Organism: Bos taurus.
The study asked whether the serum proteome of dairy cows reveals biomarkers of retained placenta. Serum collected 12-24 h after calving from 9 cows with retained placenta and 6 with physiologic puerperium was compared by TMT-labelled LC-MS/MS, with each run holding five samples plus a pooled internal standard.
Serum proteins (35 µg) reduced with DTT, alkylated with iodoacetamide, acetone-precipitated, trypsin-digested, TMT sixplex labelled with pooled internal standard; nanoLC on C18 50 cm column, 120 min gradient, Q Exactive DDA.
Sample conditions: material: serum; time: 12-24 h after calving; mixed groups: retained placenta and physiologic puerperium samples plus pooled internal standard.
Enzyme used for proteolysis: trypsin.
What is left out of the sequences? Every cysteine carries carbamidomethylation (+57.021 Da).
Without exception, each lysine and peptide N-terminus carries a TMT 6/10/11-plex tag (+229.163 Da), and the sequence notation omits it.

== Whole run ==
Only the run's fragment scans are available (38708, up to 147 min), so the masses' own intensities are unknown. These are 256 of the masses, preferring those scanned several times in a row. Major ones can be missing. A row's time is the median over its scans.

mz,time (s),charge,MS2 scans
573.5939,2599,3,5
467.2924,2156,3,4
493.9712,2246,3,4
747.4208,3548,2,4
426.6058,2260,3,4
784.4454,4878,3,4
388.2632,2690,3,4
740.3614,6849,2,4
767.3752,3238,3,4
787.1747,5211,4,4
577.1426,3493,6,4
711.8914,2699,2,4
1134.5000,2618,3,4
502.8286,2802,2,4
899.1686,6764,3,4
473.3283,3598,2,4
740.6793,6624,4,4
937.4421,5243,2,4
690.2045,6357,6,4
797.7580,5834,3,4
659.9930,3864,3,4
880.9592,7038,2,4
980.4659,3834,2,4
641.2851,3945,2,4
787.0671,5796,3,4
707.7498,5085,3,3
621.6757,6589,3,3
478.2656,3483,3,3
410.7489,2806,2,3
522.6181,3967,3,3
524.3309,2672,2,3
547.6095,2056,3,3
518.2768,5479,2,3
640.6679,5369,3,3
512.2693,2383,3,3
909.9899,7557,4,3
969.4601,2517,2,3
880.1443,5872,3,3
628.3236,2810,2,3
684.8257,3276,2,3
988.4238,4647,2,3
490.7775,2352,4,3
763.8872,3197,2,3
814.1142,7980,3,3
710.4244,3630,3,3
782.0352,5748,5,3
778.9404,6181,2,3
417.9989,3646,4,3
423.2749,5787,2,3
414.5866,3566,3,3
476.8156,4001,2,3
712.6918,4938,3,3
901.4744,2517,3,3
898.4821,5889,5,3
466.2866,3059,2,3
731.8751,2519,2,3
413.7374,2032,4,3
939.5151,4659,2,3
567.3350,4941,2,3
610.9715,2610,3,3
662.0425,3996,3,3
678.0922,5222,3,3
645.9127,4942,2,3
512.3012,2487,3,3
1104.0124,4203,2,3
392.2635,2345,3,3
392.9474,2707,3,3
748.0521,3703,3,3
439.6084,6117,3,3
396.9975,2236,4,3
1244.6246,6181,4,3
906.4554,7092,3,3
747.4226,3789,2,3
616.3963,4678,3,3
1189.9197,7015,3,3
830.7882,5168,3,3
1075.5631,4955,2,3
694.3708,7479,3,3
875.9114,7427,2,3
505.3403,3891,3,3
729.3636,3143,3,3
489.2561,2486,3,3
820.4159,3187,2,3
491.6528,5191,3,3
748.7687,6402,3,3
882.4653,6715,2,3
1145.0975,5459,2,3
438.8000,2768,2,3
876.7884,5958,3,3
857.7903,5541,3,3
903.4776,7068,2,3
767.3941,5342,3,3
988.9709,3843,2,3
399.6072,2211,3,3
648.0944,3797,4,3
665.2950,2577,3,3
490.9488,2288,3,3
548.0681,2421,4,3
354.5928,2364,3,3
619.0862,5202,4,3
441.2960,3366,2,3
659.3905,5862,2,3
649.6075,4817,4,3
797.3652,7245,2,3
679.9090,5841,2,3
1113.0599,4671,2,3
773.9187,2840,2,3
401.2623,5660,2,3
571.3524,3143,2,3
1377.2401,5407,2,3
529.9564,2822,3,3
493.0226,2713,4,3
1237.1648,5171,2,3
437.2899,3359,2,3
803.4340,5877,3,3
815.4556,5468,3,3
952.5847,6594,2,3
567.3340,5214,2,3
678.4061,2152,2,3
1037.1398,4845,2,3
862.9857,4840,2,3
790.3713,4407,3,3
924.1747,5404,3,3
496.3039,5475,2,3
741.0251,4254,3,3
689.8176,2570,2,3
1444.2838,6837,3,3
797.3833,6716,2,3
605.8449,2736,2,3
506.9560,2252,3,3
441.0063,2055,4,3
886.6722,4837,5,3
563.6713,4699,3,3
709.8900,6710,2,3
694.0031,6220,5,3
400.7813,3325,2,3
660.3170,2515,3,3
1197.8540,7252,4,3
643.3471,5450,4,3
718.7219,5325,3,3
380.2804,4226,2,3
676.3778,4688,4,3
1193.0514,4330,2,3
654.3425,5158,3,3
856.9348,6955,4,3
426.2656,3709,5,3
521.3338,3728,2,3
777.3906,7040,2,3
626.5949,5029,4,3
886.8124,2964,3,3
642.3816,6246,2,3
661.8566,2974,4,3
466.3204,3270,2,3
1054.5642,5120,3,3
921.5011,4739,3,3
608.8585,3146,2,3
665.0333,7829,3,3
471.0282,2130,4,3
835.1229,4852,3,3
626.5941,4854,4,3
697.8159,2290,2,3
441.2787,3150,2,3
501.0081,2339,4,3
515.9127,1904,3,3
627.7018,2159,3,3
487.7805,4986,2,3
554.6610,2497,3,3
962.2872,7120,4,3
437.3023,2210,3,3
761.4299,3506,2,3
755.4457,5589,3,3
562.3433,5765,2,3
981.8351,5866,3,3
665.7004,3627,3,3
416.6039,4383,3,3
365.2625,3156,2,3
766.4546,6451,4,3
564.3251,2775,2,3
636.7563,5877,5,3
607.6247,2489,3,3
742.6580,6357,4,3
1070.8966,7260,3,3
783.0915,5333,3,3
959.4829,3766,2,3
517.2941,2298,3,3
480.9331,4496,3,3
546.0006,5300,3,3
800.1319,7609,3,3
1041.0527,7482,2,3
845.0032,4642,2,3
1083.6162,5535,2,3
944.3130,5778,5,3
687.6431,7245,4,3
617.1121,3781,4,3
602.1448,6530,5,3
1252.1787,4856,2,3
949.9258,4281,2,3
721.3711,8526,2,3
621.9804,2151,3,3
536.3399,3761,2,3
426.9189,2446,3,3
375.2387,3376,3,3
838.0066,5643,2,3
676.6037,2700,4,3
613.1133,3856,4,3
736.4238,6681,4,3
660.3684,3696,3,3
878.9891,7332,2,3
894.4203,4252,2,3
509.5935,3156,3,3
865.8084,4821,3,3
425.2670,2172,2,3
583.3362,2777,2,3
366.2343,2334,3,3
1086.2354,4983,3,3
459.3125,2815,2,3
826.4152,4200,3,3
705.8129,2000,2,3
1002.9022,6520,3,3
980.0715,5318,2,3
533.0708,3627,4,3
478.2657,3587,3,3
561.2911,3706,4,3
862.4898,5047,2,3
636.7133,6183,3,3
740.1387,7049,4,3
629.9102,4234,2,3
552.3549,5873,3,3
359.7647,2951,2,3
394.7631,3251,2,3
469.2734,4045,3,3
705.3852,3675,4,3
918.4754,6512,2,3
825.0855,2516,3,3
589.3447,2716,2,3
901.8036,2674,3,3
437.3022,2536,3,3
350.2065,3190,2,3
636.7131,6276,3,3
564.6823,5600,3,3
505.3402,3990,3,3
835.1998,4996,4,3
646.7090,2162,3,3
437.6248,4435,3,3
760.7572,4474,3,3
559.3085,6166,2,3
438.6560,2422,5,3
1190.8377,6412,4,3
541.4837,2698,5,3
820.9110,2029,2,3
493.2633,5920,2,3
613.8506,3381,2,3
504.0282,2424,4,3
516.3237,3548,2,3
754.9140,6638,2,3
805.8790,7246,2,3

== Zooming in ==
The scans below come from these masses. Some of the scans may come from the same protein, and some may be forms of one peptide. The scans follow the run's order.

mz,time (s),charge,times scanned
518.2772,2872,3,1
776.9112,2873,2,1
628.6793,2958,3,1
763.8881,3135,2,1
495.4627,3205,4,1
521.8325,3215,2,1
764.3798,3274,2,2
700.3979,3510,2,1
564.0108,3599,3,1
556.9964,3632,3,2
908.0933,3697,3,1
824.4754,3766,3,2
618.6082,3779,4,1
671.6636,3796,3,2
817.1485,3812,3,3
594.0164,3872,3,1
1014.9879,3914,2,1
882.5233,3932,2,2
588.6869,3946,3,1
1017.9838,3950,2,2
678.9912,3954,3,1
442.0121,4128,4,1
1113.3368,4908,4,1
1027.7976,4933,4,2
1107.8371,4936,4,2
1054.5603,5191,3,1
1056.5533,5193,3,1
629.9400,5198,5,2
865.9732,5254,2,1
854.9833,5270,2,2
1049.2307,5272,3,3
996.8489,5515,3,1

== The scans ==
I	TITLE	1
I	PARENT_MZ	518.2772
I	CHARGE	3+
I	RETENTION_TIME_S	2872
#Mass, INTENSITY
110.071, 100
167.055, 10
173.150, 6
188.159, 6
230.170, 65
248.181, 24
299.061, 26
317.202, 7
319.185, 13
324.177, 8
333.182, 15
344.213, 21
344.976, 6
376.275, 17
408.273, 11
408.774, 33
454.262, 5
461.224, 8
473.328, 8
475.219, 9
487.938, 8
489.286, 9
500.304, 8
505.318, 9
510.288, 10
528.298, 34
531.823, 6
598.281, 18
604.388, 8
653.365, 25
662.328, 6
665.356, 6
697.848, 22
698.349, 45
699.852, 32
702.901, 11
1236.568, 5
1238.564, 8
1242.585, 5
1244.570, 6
Marked peaks:
- 376.28: y1
- 505.32: y2
- 604.39: y3
- 317.20: b1
- 454.26: b2
- 475.22: b6 2+
- 110.07: imm. H
- 230.17: cleaved tag
Sequences that fit:
1) SHCIAEVEK and a sodium ion in place of a proton (+21.982 Da), position not fixed by the fragments (favoured, 65%)

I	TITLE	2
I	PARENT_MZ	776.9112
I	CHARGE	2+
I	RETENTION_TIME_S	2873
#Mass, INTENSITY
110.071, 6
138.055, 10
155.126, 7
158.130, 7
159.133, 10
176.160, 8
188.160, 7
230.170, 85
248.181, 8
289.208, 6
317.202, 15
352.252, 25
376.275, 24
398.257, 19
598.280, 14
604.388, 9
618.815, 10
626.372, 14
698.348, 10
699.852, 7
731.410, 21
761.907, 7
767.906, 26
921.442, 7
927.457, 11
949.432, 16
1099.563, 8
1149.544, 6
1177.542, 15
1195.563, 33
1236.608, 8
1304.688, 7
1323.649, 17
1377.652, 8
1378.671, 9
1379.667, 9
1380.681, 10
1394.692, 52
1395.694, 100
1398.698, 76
Marked peaks:
- 376.28: y1
- 604.39: y3
- 1099.56: y7
- 1236.61: y8
- 618.82: y8 2+
- 317.20: b1
- 949.43: b6
- 1177.54: b8
- 289.21: a1
- 921.44: a6
- 767.91: precursor-H2O 2+
- 110.07: imm. H
- 230.17: cleaved tag
Sequences that fit:
1) SHCIAEVEK with a sodium ion in place of a proton (+21.982 Da); the site is not settled (probable, 90%)

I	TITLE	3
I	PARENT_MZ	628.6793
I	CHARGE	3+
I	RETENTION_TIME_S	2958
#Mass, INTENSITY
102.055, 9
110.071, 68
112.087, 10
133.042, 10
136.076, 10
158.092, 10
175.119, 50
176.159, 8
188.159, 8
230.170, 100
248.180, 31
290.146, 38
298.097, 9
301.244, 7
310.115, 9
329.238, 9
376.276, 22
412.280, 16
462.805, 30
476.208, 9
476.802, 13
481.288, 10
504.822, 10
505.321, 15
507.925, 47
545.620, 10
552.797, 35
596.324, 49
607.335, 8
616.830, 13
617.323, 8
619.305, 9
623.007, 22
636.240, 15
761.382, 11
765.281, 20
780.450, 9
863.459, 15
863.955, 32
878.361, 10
Marked peaks:
- 376.28: y1
- 505.32: y2
- 780.45: y4
- 552.80: b5 2+
- 616.83: b6 2+
- 623.01: precursor-NH3 3+
- 102.06: imm. E
- 133.04: imm. C(cam)
- 230.17: cleaved tag
Sequences that fit:
1) KQNCDQFEK (favoured, 70%)

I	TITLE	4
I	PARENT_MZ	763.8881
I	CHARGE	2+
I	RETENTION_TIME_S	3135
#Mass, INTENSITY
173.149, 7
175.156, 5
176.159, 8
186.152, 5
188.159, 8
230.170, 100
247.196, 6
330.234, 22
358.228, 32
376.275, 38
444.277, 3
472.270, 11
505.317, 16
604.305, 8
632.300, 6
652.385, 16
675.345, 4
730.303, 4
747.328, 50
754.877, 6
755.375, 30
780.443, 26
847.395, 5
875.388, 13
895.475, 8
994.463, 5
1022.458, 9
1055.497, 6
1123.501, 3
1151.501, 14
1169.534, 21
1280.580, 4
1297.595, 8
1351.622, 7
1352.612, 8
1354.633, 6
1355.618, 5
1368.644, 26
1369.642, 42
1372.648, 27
Marked peaks:
- 376.28: y1
- 505.32: y2
- 652.39: y3
- 780.44: y4
- 895.48: y5
- 1055.50: y6
- 1169.53: y7
- 358.23: b1
- 472.27: b2
- 632.30: b3
- 747.33: b4
- 875.39: b5
- 1022.46: b6
- 1151.50: b7
- 730.30: b4-NH3
- 330.23: a1
- 444.28: a2
- 604.31: a3
- 847.40: a5
- 994.46: a6
- 1123.50: a7
- 754.88: precursor-H2O 2+
- 755.38: precursor-NH3 2+
- 230.17: cleaved tag
Sequences that fit:
1) QNCDQFEK (secure, 99%)

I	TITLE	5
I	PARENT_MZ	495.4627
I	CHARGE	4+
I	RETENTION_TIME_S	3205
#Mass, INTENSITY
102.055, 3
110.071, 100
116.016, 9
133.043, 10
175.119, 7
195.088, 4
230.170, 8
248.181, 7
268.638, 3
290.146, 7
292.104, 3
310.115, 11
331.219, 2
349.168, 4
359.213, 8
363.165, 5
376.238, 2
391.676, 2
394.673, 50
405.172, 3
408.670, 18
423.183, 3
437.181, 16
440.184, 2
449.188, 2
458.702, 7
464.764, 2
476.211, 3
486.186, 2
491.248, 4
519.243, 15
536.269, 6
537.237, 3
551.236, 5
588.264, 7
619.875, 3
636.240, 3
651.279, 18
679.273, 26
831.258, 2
Marked peaks:
- 175.12: y1
- 290.15: y2
- 405.17: y3
- 476.21: y4
- 636.24: y5
- 359.21: b1
- 519.24: b2
- 679.27: b3
- 408.67: b4 2+
- 437.18: b5 2+
- 551.24: b7 2+
- 331.22: a1
- 491.25: a2
- 651.28: a3
- 195.09: HG internal
- 310.12: HGD internal
- 102.06: imm. E
- 110.07: imm. H
- 133.04: imm. C(cam)
- 230.17: cleaved tag
Sequences that fit:
1) ECCHGDLLECADDR (secure, 99%)

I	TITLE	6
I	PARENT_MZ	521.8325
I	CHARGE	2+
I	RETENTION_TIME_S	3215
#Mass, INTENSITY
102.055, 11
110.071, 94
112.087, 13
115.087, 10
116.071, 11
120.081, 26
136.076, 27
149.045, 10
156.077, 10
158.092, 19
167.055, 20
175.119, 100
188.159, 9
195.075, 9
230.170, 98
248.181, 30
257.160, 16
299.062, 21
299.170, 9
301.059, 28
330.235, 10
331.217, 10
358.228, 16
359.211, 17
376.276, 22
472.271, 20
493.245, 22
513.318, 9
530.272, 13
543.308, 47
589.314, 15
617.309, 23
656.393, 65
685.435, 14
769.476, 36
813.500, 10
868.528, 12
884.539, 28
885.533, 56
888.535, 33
Marked peaks:
- 175.12: y1
- 685.44: y6
- 358.23: b1
- 472.27: b2
- 543.31: b3
- 656.39: b4
- 769.48: b5
- 158.09: y1-NH3
- 257.16: y2-NH3
- 330.24: a1
- 513.32: precursor-NH3 2+
- 299.17: NAL internal
- 112.09: imm. R-NH3
- 230.17: cleaved tag
Sequences that fit:
1) QNALLVR (uncertain, 50%)
2) QNALIVR (uncertain, 50%)
These differ only by I and L, which have the same mass.

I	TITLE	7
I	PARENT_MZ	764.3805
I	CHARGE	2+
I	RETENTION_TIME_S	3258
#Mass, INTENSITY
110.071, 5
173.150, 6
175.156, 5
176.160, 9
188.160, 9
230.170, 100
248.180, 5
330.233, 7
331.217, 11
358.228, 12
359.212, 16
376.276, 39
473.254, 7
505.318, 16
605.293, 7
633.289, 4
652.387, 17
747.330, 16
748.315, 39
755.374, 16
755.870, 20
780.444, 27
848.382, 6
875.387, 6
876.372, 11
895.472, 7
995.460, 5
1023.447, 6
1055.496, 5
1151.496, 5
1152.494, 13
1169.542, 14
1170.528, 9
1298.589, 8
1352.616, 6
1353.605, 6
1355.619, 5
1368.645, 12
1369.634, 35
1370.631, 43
Compared with scan 4, the neutral mass is about 0.98 Da heavier. Recurring here: scan 4's b1, y1, y2, y3, y4, y5 and y6. Shifted by that mass: that scan's b2 to 473.25, b3 to 633.29, b4 to 748.32, b5 to 876.37, b6 to 1023.45.
Marked peaks:
- 376.28: y1
- 505.32: y2
- 652.39: y3
- 780.44: y4
- 895.47: y5
- 1055.50: y6
- 1170.53: y7
- 358.23: b1
- 473.25: b2
- 633.29: b3
- 748.32: b4
- 876.37: b5
- 1023.45: b6
- 330.23: a1
- 605.29: a3
- 848.38: a5
- 755.37: precursor-H2O 2+
- 755.87: precursor-NH3 2+
- 230.17: cleaved tag
Sequences that fit:
1) QN[+0.9840]CDQFEK (probable, 90%)
2) Q[+0.9840]NCDQFEK (outside chance, 10%)
Positional isomers that this scan does not fully resolve.

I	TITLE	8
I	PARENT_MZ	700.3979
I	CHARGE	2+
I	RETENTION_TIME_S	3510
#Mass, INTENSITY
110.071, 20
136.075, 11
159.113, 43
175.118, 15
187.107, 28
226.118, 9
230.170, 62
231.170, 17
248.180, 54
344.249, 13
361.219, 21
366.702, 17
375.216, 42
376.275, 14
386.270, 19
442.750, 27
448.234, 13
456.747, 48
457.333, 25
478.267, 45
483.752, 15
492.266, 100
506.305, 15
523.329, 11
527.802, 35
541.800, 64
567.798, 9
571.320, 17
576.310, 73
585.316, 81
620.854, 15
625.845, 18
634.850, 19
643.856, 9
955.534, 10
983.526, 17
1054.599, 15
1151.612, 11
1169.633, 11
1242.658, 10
Marked peaks:
- 231.17: y2
- 386.27: b1
- 523.33: b2
- 456.75: b5 2+
- 983.53: b6
- 492.27: b6 2+
- 541.80: b7 2+
- 1169.63: b8
- 585.32: b8 2+
- 634.85: b9 2+
- 506.31: b2-NH3
- 448.23: b5-NH3 2+
- 483.75: b6-NH3 2+
- 1151.61: b8-H2O
- 576.31: b8-H2O 2+
- 625.85: b9-H2O 2+
- 955.53: a6
- 159.11: VS-CO internal
- 187.11: VS internal
- 110.07: imm. H
- 136.08: imm. Y
- 230.17: cleaved tag
Sequences that fit:
1) RHPEYAVSVL (secure, 99%)

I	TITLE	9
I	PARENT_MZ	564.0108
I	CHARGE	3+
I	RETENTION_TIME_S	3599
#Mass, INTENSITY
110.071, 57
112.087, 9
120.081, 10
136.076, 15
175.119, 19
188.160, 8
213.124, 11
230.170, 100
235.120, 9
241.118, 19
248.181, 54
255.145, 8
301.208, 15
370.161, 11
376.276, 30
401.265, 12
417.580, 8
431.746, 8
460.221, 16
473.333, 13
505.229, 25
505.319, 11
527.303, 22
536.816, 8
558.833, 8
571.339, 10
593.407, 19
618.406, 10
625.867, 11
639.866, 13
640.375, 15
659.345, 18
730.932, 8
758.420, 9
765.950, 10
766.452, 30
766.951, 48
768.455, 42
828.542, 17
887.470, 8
Marked peaks:
- 376.28: y1
- 505.32: y2
- 618.41: y3
- 828.54: y5
- 593.41: y6 2+
- 505.23: b2
- 431.75: b3 2+
- 536.82: b5 2+
- 230.17: cleaved tag
Sequences that fit:
1) CDKPLLEK (secure, 98%)

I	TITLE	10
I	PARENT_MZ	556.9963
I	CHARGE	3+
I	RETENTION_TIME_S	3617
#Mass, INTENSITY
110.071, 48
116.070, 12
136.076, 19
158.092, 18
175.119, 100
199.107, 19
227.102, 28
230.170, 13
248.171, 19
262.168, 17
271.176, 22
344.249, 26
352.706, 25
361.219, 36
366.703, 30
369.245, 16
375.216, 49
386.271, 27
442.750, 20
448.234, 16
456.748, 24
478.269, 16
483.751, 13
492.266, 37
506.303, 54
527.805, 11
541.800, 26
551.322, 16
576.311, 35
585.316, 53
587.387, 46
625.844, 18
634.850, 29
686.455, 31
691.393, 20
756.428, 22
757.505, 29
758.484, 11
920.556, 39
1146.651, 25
Against scan 8, this peptide measures about 269.19 Da heavier. The peaks in common include that scan's b1, b5 2+, b6 2+, b7 2+, b8 2+ and b9 2+.
Marked peaks:
- 175.12: y1
- 587.39: y5
- 686.46: y6
- 920.56: y8
- 1146.65: y10
- 386.27: b1
- 262.17: b2 2+
- 375.22: b4 2+
- 456.75: b5 2+
- 492.27: b6 2+
- 541.80: b7 2+
- 585.32: b8 2+
- 634.85: b9 2+
- 691.39: b10 2+
- 158.09: y1-NH3
- 271.18: y2-NH3
- 506.30: b2-NH3
- 366.70: b4-NH3 2+
- 448.23: b5-NH3 2+
- 483.75: b6-NH3 2+
- 576.31: b8-H2O 2+
- 625.84: b9-H2O 2+
- 551.32: precursor-NH3 3+
- 199.11: PE-CO internal
- 227.10: PE internal
- 110.07: imm. H
- 136.08: imm. Y
- 230.17: cleaved tag
Sequences that fit:
1) RHPEYAVSVLLR (secure, 99%)

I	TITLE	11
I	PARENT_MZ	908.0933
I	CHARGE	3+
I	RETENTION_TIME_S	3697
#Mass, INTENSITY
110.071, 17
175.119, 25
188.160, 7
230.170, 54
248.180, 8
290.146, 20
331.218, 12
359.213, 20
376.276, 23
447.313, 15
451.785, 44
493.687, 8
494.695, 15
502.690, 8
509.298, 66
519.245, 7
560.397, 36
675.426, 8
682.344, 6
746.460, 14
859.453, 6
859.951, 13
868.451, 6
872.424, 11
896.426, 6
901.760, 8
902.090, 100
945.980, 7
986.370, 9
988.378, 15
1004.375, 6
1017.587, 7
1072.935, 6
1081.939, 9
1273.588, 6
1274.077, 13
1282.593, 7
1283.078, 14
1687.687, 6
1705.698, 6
Marked peaks:
- 376.28: y1
- 447.31: y2
- 560.40: y3
- 675.43: y4
- 746.46: y5
- 451.79: y6 2+
- 1017.59: y7
- 509.30: y7 2+
- 682.34: y10 2+
- 859.95: y13 2+
- 945.98: y15 2+
- 359.21: b1
- 519.25: b2
- 1004.38: b6
- 502.69: b6 2+
- 1705.70: b12
- 1081.94: b16 2+
- 986.37: b6-H2O
- 493.69: b6-H2O 2+
- 1687.69: b12-H2O
- 1072.94: b16-H2O 2+
- 331.22: a1
- 902.09: precursor-H2O 3+
- 110.07: imm. H
- 230.17: cleaved tag
Sequences that fit:
1) ECCH[+15.9949]GDLLECADDRADLAK (probable, 90%)

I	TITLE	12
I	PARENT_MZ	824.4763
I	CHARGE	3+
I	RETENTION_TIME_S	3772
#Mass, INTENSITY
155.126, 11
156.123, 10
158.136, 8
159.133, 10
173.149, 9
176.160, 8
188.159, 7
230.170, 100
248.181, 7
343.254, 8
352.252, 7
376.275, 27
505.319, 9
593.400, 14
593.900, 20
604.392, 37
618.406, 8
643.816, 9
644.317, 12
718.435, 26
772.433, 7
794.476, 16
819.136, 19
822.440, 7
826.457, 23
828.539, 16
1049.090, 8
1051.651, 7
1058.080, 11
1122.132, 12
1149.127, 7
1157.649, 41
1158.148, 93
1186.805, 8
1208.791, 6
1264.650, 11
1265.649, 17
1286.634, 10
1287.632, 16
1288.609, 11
Compared with scan 9, this peptide measures about 781.40 Da heavier. Recurring here: scan 9's y1, y2, y3, y5 and y6 2+. Moved by the same mass, divided by the ion's charge: scan 9's b2 to 1286.63 (b6 here), b3 2+ to 822.44 (b7 2+ here).
Marked peaks:
- 376.28: y1
- 505.32: y2
- 618.41: y3
- 828.54: y5
- 593.40: y6 2+
- 343.25: b1
- 1286.63: b6
- 643.82: b6 2+
- 822.44: b7 2+
- 230.17: cleaved tag
- 593.90: y6 2+ isotope
- 644.32: b6 2+ isotope
Sequences that fit:
1) LKECCDKPLLEK plus a sodium ion in place of a proton (+21.982 Da), site not determined (probable, 90%)

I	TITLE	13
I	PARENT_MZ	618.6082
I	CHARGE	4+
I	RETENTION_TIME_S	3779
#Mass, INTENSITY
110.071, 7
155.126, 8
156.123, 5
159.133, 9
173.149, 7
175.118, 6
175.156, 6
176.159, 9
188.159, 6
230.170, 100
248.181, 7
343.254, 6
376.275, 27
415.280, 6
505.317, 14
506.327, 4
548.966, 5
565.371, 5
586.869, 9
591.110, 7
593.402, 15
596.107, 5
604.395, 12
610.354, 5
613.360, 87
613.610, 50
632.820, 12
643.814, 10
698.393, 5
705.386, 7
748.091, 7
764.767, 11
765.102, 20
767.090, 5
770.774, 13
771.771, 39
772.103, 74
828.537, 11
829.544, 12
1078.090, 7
Marked peaks: none
Sequences that fit: no peptide assigned

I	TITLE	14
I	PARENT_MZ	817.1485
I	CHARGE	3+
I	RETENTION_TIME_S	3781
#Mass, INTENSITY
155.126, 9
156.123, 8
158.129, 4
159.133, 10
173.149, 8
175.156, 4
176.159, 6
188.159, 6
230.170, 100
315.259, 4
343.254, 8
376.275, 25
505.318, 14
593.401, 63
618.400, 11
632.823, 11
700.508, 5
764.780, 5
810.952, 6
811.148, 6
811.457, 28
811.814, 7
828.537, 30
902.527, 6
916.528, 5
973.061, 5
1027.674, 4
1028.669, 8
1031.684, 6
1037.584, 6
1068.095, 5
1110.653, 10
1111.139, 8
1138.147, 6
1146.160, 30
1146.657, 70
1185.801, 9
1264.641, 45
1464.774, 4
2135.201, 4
Compared with scan 12, this peptide measures about 21.98 Da lighter. Shared peaks include scan 12's b1, y1, y2, y3, y5 and y6 2+. Moved by the same mass, divided by the ion's charge: scan 12's b6 to 1264.64, b6 2+ to 632.82, b7 2+ to 811.46.
Marked peaks:
- 376.28: y1
- 505.32: y2
- 618.40: y3
- 828.54: y5
- 1185.80: y6
- 593.40: y6 2+
- 810.95: y9 2+
- 343.25: b1
- 700.51: b2
- 1264.64: b6
- 632.82: b6 2+
- 811.46: b7 2+
- 916.53: b9 2+
- 973.06: b10 2+
- 1037.58: b11 2+
- 315.26: a1
- 811.15: precursor-H2O 3+
- 230.17: cleaved tag
Sequences that fit:
1) LKECCDKPLLEK (secure, 99%)

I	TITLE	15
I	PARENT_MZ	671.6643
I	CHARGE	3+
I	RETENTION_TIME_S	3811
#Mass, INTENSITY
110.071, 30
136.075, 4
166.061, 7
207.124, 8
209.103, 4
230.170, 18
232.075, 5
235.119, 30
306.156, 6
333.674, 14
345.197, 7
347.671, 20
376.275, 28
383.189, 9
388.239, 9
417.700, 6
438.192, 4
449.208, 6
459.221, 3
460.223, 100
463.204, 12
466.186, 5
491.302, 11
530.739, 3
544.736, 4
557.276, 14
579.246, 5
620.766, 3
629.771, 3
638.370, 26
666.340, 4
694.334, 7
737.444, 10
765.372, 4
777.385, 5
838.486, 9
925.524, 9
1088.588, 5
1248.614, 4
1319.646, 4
Marked peaks:
- 376.28: y1
- 491.30: y2
- 638.37: y3
- 737.44: y4
- 838.49: y5
- 925.52: y6
- 1088.59: y7
- 1248.61: y8
- 1319.65: y9
- 777.39: y11 2+
- 345.20: b1
- 460.22: b2
- 557.28: b3
- 694.33: b4
- 347.67: b4 2+
- 765.37: b5
- 383.19: b5 2+
- 463.20: b6 2+
- 544.74: b7 2+
- 579.25: b8-H2O 2+
- 629.77: b9-H2O 2+
- 666.34: a4
- 207.12: PH-CO internal
- 209.10: HA internal
- 232.08: AC internal
- 235.12: PH internal
- 306.16: PHA internal
- 466.19: PHAC internal
- 110.07: imm. H
- 136.08: imm. Y
- 230.17: cleaved tag
Sequences that fit:
1) DDPHACYSTVFDK (secure, 99%)

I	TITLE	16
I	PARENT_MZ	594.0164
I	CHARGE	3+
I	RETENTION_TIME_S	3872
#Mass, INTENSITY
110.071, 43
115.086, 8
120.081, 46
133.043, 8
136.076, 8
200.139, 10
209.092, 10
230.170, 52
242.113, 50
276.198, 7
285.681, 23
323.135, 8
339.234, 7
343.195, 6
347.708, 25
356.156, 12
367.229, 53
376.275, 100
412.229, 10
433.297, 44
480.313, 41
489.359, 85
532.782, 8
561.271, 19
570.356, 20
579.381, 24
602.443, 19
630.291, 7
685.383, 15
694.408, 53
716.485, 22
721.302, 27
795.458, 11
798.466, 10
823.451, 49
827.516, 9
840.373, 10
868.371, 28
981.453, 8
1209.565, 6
Marked peaks:
- 376.28: y1
- 489.36: y2
- 602.44: y3
- 716.49: y4
- 367.23: b1
- 480.31: b2
- 579.38: b3
- 694.41: b4
- 347.71: b4 2+
- 823.45: b5
- 412.23: b5 2+
- 532.78: b7 2+
- 827.52: y5-NH3
- 339.23: a1
- 795.46: a5
- 242.11: P[+15.9949]Q internal
- 356.16: P[+15.9949]QN internal
- 110.07: imm. H
- 230.17: cleaved tag
Sequences that fit:
1) HLVDEP[+15.9949]QNLIK (favoured, 75%)

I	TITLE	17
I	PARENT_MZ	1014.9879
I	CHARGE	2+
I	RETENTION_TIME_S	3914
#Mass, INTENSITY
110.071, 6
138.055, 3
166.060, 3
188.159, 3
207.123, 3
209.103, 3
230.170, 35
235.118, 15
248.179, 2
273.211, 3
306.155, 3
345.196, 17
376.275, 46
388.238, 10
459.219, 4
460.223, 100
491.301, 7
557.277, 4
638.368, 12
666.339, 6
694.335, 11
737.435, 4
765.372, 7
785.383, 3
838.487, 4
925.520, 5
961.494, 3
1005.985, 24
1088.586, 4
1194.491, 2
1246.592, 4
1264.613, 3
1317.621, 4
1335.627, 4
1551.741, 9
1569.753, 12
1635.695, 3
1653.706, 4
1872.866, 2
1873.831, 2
Marked peaks: none
Sequences that fit: no reliable match

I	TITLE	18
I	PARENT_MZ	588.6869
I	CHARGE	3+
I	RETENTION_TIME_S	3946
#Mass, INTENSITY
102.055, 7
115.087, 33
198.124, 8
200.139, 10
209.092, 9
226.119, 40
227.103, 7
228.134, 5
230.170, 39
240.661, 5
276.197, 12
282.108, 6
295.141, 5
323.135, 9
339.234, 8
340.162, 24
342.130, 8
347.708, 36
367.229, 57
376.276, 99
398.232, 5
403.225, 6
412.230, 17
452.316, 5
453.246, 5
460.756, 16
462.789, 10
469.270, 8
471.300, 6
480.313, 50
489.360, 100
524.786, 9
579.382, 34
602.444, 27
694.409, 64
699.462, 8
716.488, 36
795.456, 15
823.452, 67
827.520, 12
Marked peaks:
- 376.28: y1
- 489.36: y2
- 602.44: y3
- 716.49: y4
- 471.30: y6 2+
- 367.23: b1
- 480.31: b2
- 240.66: b2 2+
- 579.38: b3
- 694.41: b4
- 347.71: b4 2+
- 823.45: b5
- 412.23: b5 2+
- 460.76: b6 2+
- 524.79: b7 2+
- 699.46: y4-NH3
- 827.52: y5-NH3
- 462.79: y6-NH3 2+
- 403.23: b5-H2O 2+
- 339.23: a1
- 452.32: a2
- 795.46: a5
- 198.12: PQ-CO internal
- 200.14: NL-CO internal
- 209.09: EP-H2O internal
- 226.12: PQ internal
- 227.10: EP internal
- 228.13: NL internal
- 340.16: PQN internal
- 342.13: DEP internal
- 453.25: PQNL internal
- 102.06: imm. E
- 230.17: cleaved tag
Sequences that fit:
1) HLVDEPQNLIK (secure, 99%)

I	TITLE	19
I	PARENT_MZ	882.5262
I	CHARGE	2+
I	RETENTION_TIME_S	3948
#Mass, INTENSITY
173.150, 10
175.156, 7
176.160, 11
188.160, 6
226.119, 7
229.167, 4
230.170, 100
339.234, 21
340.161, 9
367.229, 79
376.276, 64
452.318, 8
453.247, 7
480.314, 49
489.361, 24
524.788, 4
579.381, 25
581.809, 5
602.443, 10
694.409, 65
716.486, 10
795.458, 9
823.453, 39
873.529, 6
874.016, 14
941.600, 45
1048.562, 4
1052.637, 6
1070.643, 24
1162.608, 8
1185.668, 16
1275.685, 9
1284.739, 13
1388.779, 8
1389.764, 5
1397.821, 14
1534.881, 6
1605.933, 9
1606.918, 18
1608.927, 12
Same neutral mass as scan 18, in a different charge state and at about the same time. Shared peaks include scan 18's b3, b4, b5, b7 2+, y1, y2, y3 and y4.
Marked peaks:
- 376.28: y1
- 489.36: y2
- 602.44: y3
- 716.49: y4
- 941.60: y6
- 1070.64: y7
- 1185.67: y8
- 1284.74: y9
- 1397.82: y10
- 367.23: b1
- 480.31: b2
- 579.38: b3
- 694.41: b4
- 823.45: b5
- 1048.56: b7
- 524.79: b7 2+
- 1162.61: b8
- 581.81: b8 2+
- 1275.69: b9
- 1388.78: b10
- 1052.64: y7-H2O
- 339.23: a1
- 452.32: a2
- 795.46: a5
- 874.02: precursor-NH3 2+
- 226.12: PQ internal
- 340.16: PQN internal
- 453.25: PQNL internal
- 230.17: cleaved tag
Sequences that fit:
1) HLVDEPQNLIK (secure, 99%)

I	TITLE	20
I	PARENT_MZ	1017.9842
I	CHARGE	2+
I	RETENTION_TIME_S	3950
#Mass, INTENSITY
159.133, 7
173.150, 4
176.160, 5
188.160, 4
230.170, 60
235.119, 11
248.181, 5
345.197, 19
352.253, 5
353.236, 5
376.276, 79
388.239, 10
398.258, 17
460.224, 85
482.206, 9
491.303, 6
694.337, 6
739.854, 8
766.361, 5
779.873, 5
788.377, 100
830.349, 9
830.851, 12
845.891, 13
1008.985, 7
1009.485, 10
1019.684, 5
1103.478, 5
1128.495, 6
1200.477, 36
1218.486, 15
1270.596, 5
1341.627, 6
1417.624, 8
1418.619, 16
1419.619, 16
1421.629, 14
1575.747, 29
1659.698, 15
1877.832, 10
Against scan 15, the neutral mass is about 21.98 Da heavier. Shared peaks include scan 15's b1, b2, b4 and y1. Shifted by that mass, divided by the ion's charge: that scan's y8 to 1270.60, y9 to 1341.63, y11 2+ to 788.38.
Marked peaks:
- 376.28: y1
- 1270.60: y8
- 1341.63: y9
- 739.85: y10 2+
- 1575.75: y11
- 788.38: y11 2+
- 845.89: y12 2+
- 345.20: b1
- 460.22: b2
- 694.34: b4
- 1659.70: b12
- 830.35: b12 2+
- 1008.99: precursor-H2O 2+
- 235.12: PH internal
- 230.17: cleaved tag
- 830.85: b12 2+ isotope
- 1009.49: precursor-H2O 2+ isotope
Sequences that fit:
1) DDPHACYSTVFDK + a sodium ion in place of a proton (+21.982 Da) (site open) (probable, 90%)

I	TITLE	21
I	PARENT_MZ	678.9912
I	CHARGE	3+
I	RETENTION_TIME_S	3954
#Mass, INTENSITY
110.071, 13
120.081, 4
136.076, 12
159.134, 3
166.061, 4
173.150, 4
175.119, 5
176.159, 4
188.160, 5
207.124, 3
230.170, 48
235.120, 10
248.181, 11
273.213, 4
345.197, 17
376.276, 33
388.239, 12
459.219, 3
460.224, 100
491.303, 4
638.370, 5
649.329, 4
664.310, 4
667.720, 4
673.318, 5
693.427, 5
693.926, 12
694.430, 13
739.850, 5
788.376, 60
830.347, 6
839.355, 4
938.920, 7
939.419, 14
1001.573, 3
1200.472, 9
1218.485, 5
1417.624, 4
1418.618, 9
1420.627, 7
The same neutral mass and time as scan 20, whose b2, b12 2+, y10 2+ and y11 2+ are here too. So this is probably the same peptide, though this scan can't settle it alone.
Marked peaks: none
Sequences that fit: not identified

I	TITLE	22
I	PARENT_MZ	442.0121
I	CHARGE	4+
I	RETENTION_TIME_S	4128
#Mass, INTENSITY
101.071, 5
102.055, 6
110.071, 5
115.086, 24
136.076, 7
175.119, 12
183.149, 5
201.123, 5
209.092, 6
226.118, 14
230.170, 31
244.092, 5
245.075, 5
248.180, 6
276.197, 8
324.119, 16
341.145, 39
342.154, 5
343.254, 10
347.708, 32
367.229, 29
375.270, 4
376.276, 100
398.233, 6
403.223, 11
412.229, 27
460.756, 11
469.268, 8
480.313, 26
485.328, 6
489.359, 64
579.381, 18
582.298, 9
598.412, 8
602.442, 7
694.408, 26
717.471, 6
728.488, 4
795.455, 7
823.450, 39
Against scan 18, the neutral mass is about 0.98 Da heavier. The peaks in common include that scan's b4, b4 2+, b5, b5 2+, b6 2+, y1, y2 and y3. Moved by the same mass: that scan's y4 to 717.47.
Marked peaks:
- 376.28: y1
- 489.36: y2
- 602.44: y3
- 717.47: y4
- 367.23: b1
- 480.31: b2
- 579.38: b3
- 694.41: b4
- 347.71: b4 2+
- 823.45: b5
- 412.23: b5 2+
- 460.76: b6 2+
- 582.30: b8 2+
- 403.22: b5-H2O 2+
- 795.46: a5
- 226.12: PQ internal
- 244.09: QN[+0.9840] internal
- 245.08: DE internal
- 341.15: PQN[+0.9840] internal
- 101.07: imm. Q
- 102.06: imm. E
- 110.07: imm. H
- 230.17: cleaved tag
Sequences that fit:
1) HLVDEPQN[+0.9840]LIK (secure, 98%)

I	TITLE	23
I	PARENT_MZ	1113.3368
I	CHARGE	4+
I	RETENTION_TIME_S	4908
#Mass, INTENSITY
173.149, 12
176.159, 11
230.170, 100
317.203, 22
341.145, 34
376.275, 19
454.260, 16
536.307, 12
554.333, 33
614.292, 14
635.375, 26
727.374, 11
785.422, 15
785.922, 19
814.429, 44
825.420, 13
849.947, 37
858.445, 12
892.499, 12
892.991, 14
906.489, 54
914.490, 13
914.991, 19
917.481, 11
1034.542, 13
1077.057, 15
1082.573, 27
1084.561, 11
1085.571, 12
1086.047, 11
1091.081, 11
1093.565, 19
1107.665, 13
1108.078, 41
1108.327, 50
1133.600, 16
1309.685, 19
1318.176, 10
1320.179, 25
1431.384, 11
Marked peaks:
- 376.28: y1
- 536.31: y2
- 635.38: y3
- 1107.67: y5
- 554.33: y5 2+
- 785.42: y9 2+
- 1082.57: y15 2+
- 1320.18: y19 2+
- 317.20: b1
- 454.26: b2
- 614.29: b3
- 727.37: b4
- 814.43: b10 2+
- 849.95: b11 2+
- 906.49: b12 2+
- 230.17: cleaved tag
- 785.92: y9 2+ isotope
Sequences that fit:
1) SHCIAEVEKDAIPENLPPLTADFAEDKDVCK with a sodium ion in place of a proton (+21.982 Da); the site is not settled (uncertain, 40%)

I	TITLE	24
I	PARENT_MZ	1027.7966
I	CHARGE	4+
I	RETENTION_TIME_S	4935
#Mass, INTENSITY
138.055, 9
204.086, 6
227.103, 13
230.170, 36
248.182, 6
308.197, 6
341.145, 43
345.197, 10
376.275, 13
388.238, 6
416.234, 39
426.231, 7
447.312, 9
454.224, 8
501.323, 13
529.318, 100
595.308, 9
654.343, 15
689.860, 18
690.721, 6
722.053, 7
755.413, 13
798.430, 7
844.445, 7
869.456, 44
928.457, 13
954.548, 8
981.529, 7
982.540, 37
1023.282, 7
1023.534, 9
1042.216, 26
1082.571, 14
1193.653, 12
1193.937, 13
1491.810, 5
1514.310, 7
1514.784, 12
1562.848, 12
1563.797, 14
Marked peaks:
- 376.28: y1
- 447.31: y2
- 690.72: y11 3+
- 345.20: b1
- 416.23: b2
- 529.32: b3
- 755.41: b5
- 869.46: b6
- 982.54: b7
- 388.24: a2
- 501.32: a3
- 954.55: a7
- 1023.53: precursor-NH3 4+
- 227.10: PE internal
- 308.20: LPP internal
- 341.15: PEN internal
- 595.31: PPLTAD internal
- 230.17: cleaved tag
Sequences that fit:
1) DAIPENLPPLTADFAEDKDVCKNYQEAK (probable, 90%)

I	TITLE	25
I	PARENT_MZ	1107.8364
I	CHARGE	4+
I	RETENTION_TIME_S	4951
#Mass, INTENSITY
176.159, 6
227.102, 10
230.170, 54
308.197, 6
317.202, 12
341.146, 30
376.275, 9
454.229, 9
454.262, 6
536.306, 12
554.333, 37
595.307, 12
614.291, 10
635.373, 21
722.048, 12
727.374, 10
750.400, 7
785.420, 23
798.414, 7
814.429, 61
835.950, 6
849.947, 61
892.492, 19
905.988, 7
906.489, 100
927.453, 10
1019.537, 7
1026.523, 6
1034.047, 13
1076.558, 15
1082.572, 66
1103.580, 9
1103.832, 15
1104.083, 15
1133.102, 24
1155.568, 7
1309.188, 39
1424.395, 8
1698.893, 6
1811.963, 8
Marked peaks:
- 376.28: y1
- 536.31: y2
- 635.37: y3
- 750.40: y4
- 554.33: y5 2+
- 785.42: y9 2+
- 1034.05: y14 2+
- 1082.57: y15 2+
- 722.05: y15 3+
- 1309.19: y19 2+
- 317.20: b1
- 454.26: b2
- 614.29: b3
- 727.37: b4
- 798.41: b5
- 927.45: b6
- 1026.52: b7
- 1155.57: b8
- 814.43: b10 2+
- 1698.89: b11
- 849.95: b11 2+
- 1811.96: b12
- 906.49: b12 2+
- 1019.54: b14 2+
- 1076.56: b15 2+
- 1133.10: b16 2+
- 1103.58: precursor-NH3 4+
- 227.10: PE internal
- 308.20: LPP internal
- 341.15: PEN internal
- 454.23: IPEN internal
- 595.31: PPLTAD internal
- 230.17: cleaved tag
- 1103.83: precursor-NH3 4+ isotope
- 1104.08: precursor-NH3 4+ 2nd isotope
Sequences that fit:
1) SHCIAEVEKDAIPENLPPLTADFAEDKDVCK (secure, 99%)

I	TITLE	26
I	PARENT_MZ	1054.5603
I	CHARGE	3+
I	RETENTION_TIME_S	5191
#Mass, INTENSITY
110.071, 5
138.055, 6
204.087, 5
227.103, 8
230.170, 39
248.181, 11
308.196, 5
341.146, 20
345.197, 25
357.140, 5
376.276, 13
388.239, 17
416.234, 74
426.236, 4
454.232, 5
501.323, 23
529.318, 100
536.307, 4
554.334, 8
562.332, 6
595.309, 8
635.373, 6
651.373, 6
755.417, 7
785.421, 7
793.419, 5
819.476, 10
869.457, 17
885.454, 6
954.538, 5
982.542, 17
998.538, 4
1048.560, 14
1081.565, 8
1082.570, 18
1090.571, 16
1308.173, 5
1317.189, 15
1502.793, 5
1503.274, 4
Marked peaks:
- 376.28: y1
- 536.31: y2
- 635.37: y3
- 554.33: y5 2+
- 785.42: y9 2+
- 1090.57: y15 2+
- 1317.19: y19 2+
- 345.20: b1
- 416.23: b2
- 529.32: b3
- 755.42: b5
- 869.46: b6
- 982.54: b7
- 1081.57: y15-H2O 2+
- 1308.17: y19-H2O 2+
- 388.24: a2
- 501.32: a3
- 1048.56: precursor-H2O 3+
- 227.10: PE internal
- 341.15: PEN internal
- 454.23: IPEN internal
- 230.17: cleaved tag
Sequences that fit:
1) DAIPENLPP[+15.9949]LTADFAEDKDVCK (outside chance, 35%)
2) DAIPENLP[+15.9949]PLTADFAEDKDVCK (outside chance, 35%)
Positional isomers that this scan does not fully resolve.

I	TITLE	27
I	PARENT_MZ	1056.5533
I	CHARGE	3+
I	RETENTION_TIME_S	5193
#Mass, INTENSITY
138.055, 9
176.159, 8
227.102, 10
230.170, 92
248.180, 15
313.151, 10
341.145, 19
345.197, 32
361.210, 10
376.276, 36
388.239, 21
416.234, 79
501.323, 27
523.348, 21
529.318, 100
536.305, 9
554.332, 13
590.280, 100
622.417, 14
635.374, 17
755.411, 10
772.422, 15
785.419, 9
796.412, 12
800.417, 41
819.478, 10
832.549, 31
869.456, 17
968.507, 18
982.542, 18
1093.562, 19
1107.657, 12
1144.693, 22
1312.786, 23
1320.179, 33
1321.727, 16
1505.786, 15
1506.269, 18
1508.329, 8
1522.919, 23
Relative to scan 24, this peptide measures about 940.52 Da lighter. The peaks in common include scan 24's b1, b2, b3, b5, b6, b7 and y1.
Marked peaks:
- 376.28: y1
- 536.31: y2
- 635.37: y3
- 1107.66: y5
- 554.33: y5 2+
- 796.41: y9 2+
- 1093.56: y15 2+
- 1320.18: y19 2+
- 345.20: b1
- 416.23: b2
- 529.32: b3
- 755.41: b5
- 869.46: b6
- 982.54: b7
- 388.24: a2
- 501.32: a3
- 227.10: PE internal
- 341.15: PEN internal
- 230.17: cleaved tag
Sequences that fit:
1) DAIPENLPPLTADFAEDKDVCK plus a sodium ion in place of a proton (+21.982 Da), site not determined (probable, 90%)

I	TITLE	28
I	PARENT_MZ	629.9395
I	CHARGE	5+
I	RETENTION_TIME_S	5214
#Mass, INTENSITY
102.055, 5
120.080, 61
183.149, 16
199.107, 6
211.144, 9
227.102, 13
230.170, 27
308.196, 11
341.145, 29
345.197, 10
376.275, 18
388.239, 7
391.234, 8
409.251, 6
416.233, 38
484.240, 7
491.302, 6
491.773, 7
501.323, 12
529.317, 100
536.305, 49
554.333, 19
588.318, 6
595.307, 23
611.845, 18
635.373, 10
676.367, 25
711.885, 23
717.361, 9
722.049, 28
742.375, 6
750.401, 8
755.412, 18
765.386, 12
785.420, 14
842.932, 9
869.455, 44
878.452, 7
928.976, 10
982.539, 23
Relative to scan 27, this peptide measures about 21.98 Da lighter. The peaks in common include that scan's b3, b5, b6, b7, y1, y2, y3 and y5 2+. Shifted by that mass, divided by the ion's charge: that scan's y9 2+ to 785.42.
Marked peaks:
- 376.28: y1
- 536.31: y2
- 635.37: y3
- 750.40: y4
- 554.33: y5 2+
- 611.85: y6 2+
- 676.37: y7 2+
- 711.89: y8 2+
- 785.42: y9 2+
- 842.93: y10 2+
- 878.45: y11 2+
- 928.98: y12 2+
- 722.05: y15 3+
- 345.20: b1
- 416.23: b2
- 529.32: b3
- 755.41: b5
- 869.46: b6
- 982.54: b7
- 388.24: a2
- 501.32: a3
- 183.15: IP-CO internal
- 199.11: PE-CO internal
- 211.14: IP internal
- 227.10: PE internal
- 308.20: LPP internal
- 341.15: PEN internal
- 588.32: DKD internal
- 595.31: PPLTAD internal
- 717.36: EDKD internal
- 102.06: imm. E
- 120.08: imm. F
- 230.17: cleaved tag
Sequences that fit:
1) DAIPENLPPLTADFAEDKDVCK (secure, 99%)

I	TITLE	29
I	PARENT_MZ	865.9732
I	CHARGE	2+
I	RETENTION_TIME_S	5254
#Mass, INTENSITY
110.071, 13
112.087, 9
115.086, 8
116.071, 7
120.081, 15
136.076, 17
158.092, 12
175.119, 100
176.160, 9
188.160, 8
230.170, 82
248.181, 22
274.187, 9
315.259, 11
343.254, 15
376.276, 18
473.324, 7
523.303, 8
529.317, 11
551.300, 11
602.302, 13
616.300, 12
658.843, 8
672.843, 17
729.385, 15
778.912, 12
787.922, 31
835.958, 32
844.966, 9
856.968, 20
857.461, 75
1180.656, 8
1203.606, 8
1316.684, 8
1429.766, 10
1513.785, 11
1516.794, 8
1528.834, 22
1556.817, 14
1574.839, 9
Marked peaks:
- 175.12: y1
- 274.19: y2
- 1180.66: y10
- 343.25: b1
- 551.30: b3
- 1556.82: b12
- 158.09: y1-NH3
- 315.26: a1
- 523.30: a3
- 1528.83: a12
- 856.97: precursor-H2O 2+
- 857.46: precursor-NH3 2+
- 112.09: imm. R-NH3
- 120.08: imm. F
- 136.08: imm. Y
- 230.17: cleaved tag
Sequences that fit:
1) LGEYGFQNALIVR plus a sodium ion in place of a proton (+21.982 Da), site not determined (uncertain, 40%)

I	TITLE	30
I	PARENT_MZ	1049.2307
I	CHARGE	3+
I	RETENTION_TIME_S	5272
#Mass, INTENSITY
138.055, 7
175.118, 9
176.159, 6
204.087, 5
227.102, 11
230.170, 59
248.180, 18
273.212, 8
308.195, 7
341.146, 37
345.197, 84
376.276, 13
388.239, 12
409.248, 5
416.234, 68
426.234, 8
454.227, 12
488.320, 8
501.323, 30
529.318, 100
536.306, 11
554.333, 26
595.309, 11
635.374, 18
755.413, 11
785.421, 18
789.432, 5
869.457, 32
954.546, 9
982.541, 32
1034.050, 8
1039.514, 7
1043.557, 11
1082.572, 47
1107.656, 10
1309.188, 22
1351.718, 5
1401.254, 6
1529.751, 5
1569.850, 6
Same neutral mass as scan 28, in a different charge state. The peaks in common include that scan's b5, b6, b7, y1, y2, y3, y5 2+ and y9 2+.
Marked peaks:
- 376.28: y1
- 536.31: y2
- 635.37: y3
- 1107.66: y5
- 554.33: y5 2+
- 1351.72: y7
- 785.42: y9 2+
- 1034.05: y14 2+
- 1082.57: y15 2+
- 1309.19: y19 2+
- 1401.25: y21 2+
- 345.20: b1
- 416.23: b2
- 529.32: b3
- 755.41: b5
- 869.46: b6
- 982.54: b7
- 388.24: a2
- 501.32: a3
- 954.55: a7
- 1043.56: precursor-NH3 3+
- 227.10: PE internal
- 308.20: LPP internal
- 341.15: PEN internal
- 409.25: PPLT internal
- 454.23: IPEN internal
- 595.31: PPLTAD internal
- 230.17: cleaved tag
Sequences that fit:
1) DAIPENLPPLTADFAEDKDVCK (secure, 99%)

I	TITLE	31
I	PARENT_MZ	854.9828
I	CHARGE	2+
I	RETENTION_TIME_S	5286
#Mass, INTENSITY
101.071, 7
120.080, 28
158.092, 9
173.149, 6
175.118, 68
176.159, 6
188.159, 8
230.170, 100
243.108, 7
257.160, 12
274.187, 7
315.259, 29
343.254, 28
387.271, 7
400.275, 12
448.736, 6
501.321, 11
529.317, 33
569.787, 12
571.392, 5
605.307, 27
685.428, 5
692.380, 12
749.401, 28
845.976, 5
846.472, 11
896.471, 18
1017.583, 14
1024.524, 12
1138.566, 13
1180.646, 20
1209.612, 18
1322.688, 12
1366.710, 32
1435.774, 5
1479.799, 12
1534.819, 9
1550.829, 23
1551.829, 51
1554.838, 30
Marked peaks:
- 175.12: y1
- 274.19: y2
- 387.27: y3
- 571.39: y5
- 685.43: y6
- 1017.58: y9
- 1180.65: y10
- 1366.71: y12
- 343.25: b1
- 400.28: b2
- 529.32: b3
- 692.38: b4
- 749.40: b5
- 896.47: b6
- 1024.52: b7
- 1138.57: b8
- 1209.61: b9
- 1322.69: b10
- 1435.77: b11
- 158.09: y1-NH3
- 257.16: y2-NH3
- 315.26: a1
- 501.32: a3
- 845.98: precursor-H2O 2+
- 846.47: precursor-NH3 2+
- 243.11: QN internal
- 101.07: imm. Q
- 120.08: imm. F
- 230.17: cleaved tag
Sequences that fit:
1) LGEYGFQNALIVR (secure, 99%)

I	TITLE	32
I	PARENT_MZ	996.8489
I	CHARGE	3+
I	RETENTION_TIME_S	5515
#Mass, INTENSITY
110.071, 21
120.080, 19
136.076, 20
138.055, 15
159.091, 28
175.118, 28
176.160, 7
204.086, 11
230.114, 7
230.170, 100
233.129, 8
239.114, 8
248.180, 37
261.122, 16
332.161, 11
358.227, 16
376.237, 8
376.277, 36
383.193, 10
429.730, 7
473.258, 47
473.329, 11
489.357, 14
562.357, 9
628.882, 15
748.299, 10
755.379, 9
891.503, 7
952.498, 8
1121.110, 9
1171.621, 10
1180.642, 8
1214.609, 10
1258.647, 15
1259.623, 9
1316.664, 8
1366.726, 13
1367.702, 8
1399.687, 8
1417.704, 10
Compared with scan 7, the neutral mass is about 1460.78 Da heavier. The peaks in common include that scan's b1, b2 and b4.
Marked peaks:
- 175.12: y1
- 1180.64: y10
- 1366.73: y12
- 1121.11: y17 2+
- 1258.65: y19 2+
- 358.23: b1
- 473.26: b2
- 748.30: b4
- 755.38: b8 2+
- 120.08: imm. F
- 136.08: imm. Y
- 230.17: cleaved tag
Sequences that fit:
1) QN[+0.9840]CDQFEKLGEYGFQNALIVR (favoured, 80%)

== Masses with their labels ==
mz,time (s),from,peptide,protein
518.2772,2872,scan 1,SHCIAEVEK with a sodium ion in place of a proton (+21.982 Da); the site is not settled (uncertain),"ALB, if the peptide is right"
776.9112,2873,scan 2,"SHCIAEVEK plus a sodium ion in place of a proton (+21.982 Da), site not determined",ALB
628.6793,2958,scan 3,KQNCDQFEK (uncertain),"ALB, if the peptide is right"
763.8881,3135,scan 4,QNCDQFEK,ALB
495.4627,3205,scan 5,ECCHGDLLECADDR,ALB
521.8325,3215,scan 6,QNALLVR (I or L uncertain),ALB
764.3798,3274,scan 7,QN[+0.9840]CDQFEK (site uncertain),ALB
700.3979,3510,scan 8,RHPEYAVSVL,ALB
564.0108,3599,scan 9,CDKPLLEK,ALB
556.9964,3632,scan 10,RHPEYAVSVLLR,ALB
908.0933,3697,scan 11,ECCH[+15.9949]GDLLECADDRADLAK,ALB
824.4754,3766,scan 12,LKECCDKPLLEK with a sodium ion in place of a proton (+21.982 Da); the site is not settled,ALB
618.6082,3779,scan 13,unknown,-
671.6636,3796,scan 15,DDPHACYSTVFDK,ALB
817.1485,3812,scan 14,LKECCDKPLLEK,ALB
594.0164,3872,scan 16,HLVDEP[+15.9949]QNLIK (uncertain),"ALB, if the peptide is right"
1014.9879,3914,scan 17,unknown,-
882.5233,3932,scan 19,HLVDEPQNLIK,ALB
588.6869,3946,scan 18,HLVDEPQNLIK,ALB
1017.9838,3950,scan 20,"DDPHACYSTVFDK plus a sodium ion in place of a proton (+21.982 Da), site not determined",ALB
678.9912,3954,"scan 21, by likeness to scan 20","DDPHACYSTVFDK and a sodium ion in place of a proton (+21.982 Da), position not fixed by the fragments",ALB
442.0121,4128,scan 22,HLVDEPQN[+0.9840]LIK,ALB
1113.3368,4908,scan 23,SHCIAEVEKDAIPENLPPLTADFAEDKDVCK with a sodium ion in place of a proton (+21.982 Da); the site is not settled (only a guess),"ALB, if the peptide is right"
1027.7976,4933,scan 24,DAIPENLPPLTADFAEDKDVCKNYQEAK,ALB
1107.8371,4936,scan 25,SHCIAEVEKDAIPENLPPLTADFAEDKDVCK,ALB
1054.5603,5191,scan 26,DAIPENLPP[+15.9949]LTADFAEDKDVCK (only a guess),"ALB, if the peptide is right"
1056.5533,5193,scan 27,"DAIPENLPPLTADFAEDKDVCK and a sodium ion in place of a proton (+21.982 Da), position not fixed by the fragments",ALB
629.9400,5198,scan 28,DAIPENLPPLTADFAEDKDVCK,ALB
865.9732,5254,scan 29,LGEYGFQNALIVR with a sodium ion in place of a proton (+21.982 Da); the site is not settled (only a guess),"ALB, if the peptide is right"
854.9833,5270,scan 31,LGEYGFQNALIVR,ALB
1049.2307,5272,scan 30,DAIPENLPPLTADFAEDKDVCK,ALB
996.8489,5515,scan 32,QN[+0.9840]CDQFEKLGEYGFQNALIVR (uncertain),"ALB, if the peptide is right"

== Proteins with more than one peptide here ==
- Scans 2, 4, 5, 6, 7, 8, 9, 10, 11, 12, 14, 15, 18, 19, 20, 22, 24, 25, 27, 28, 30 and 31: 15 peptides of Albumin (ALB, P02769). These scans cover residues 267-285, 298-346, 360-371, 387-399 and 402-433 of its 607 residues. Scans 1, 3, 16, 23, 26, 29 and 32 may belong here too.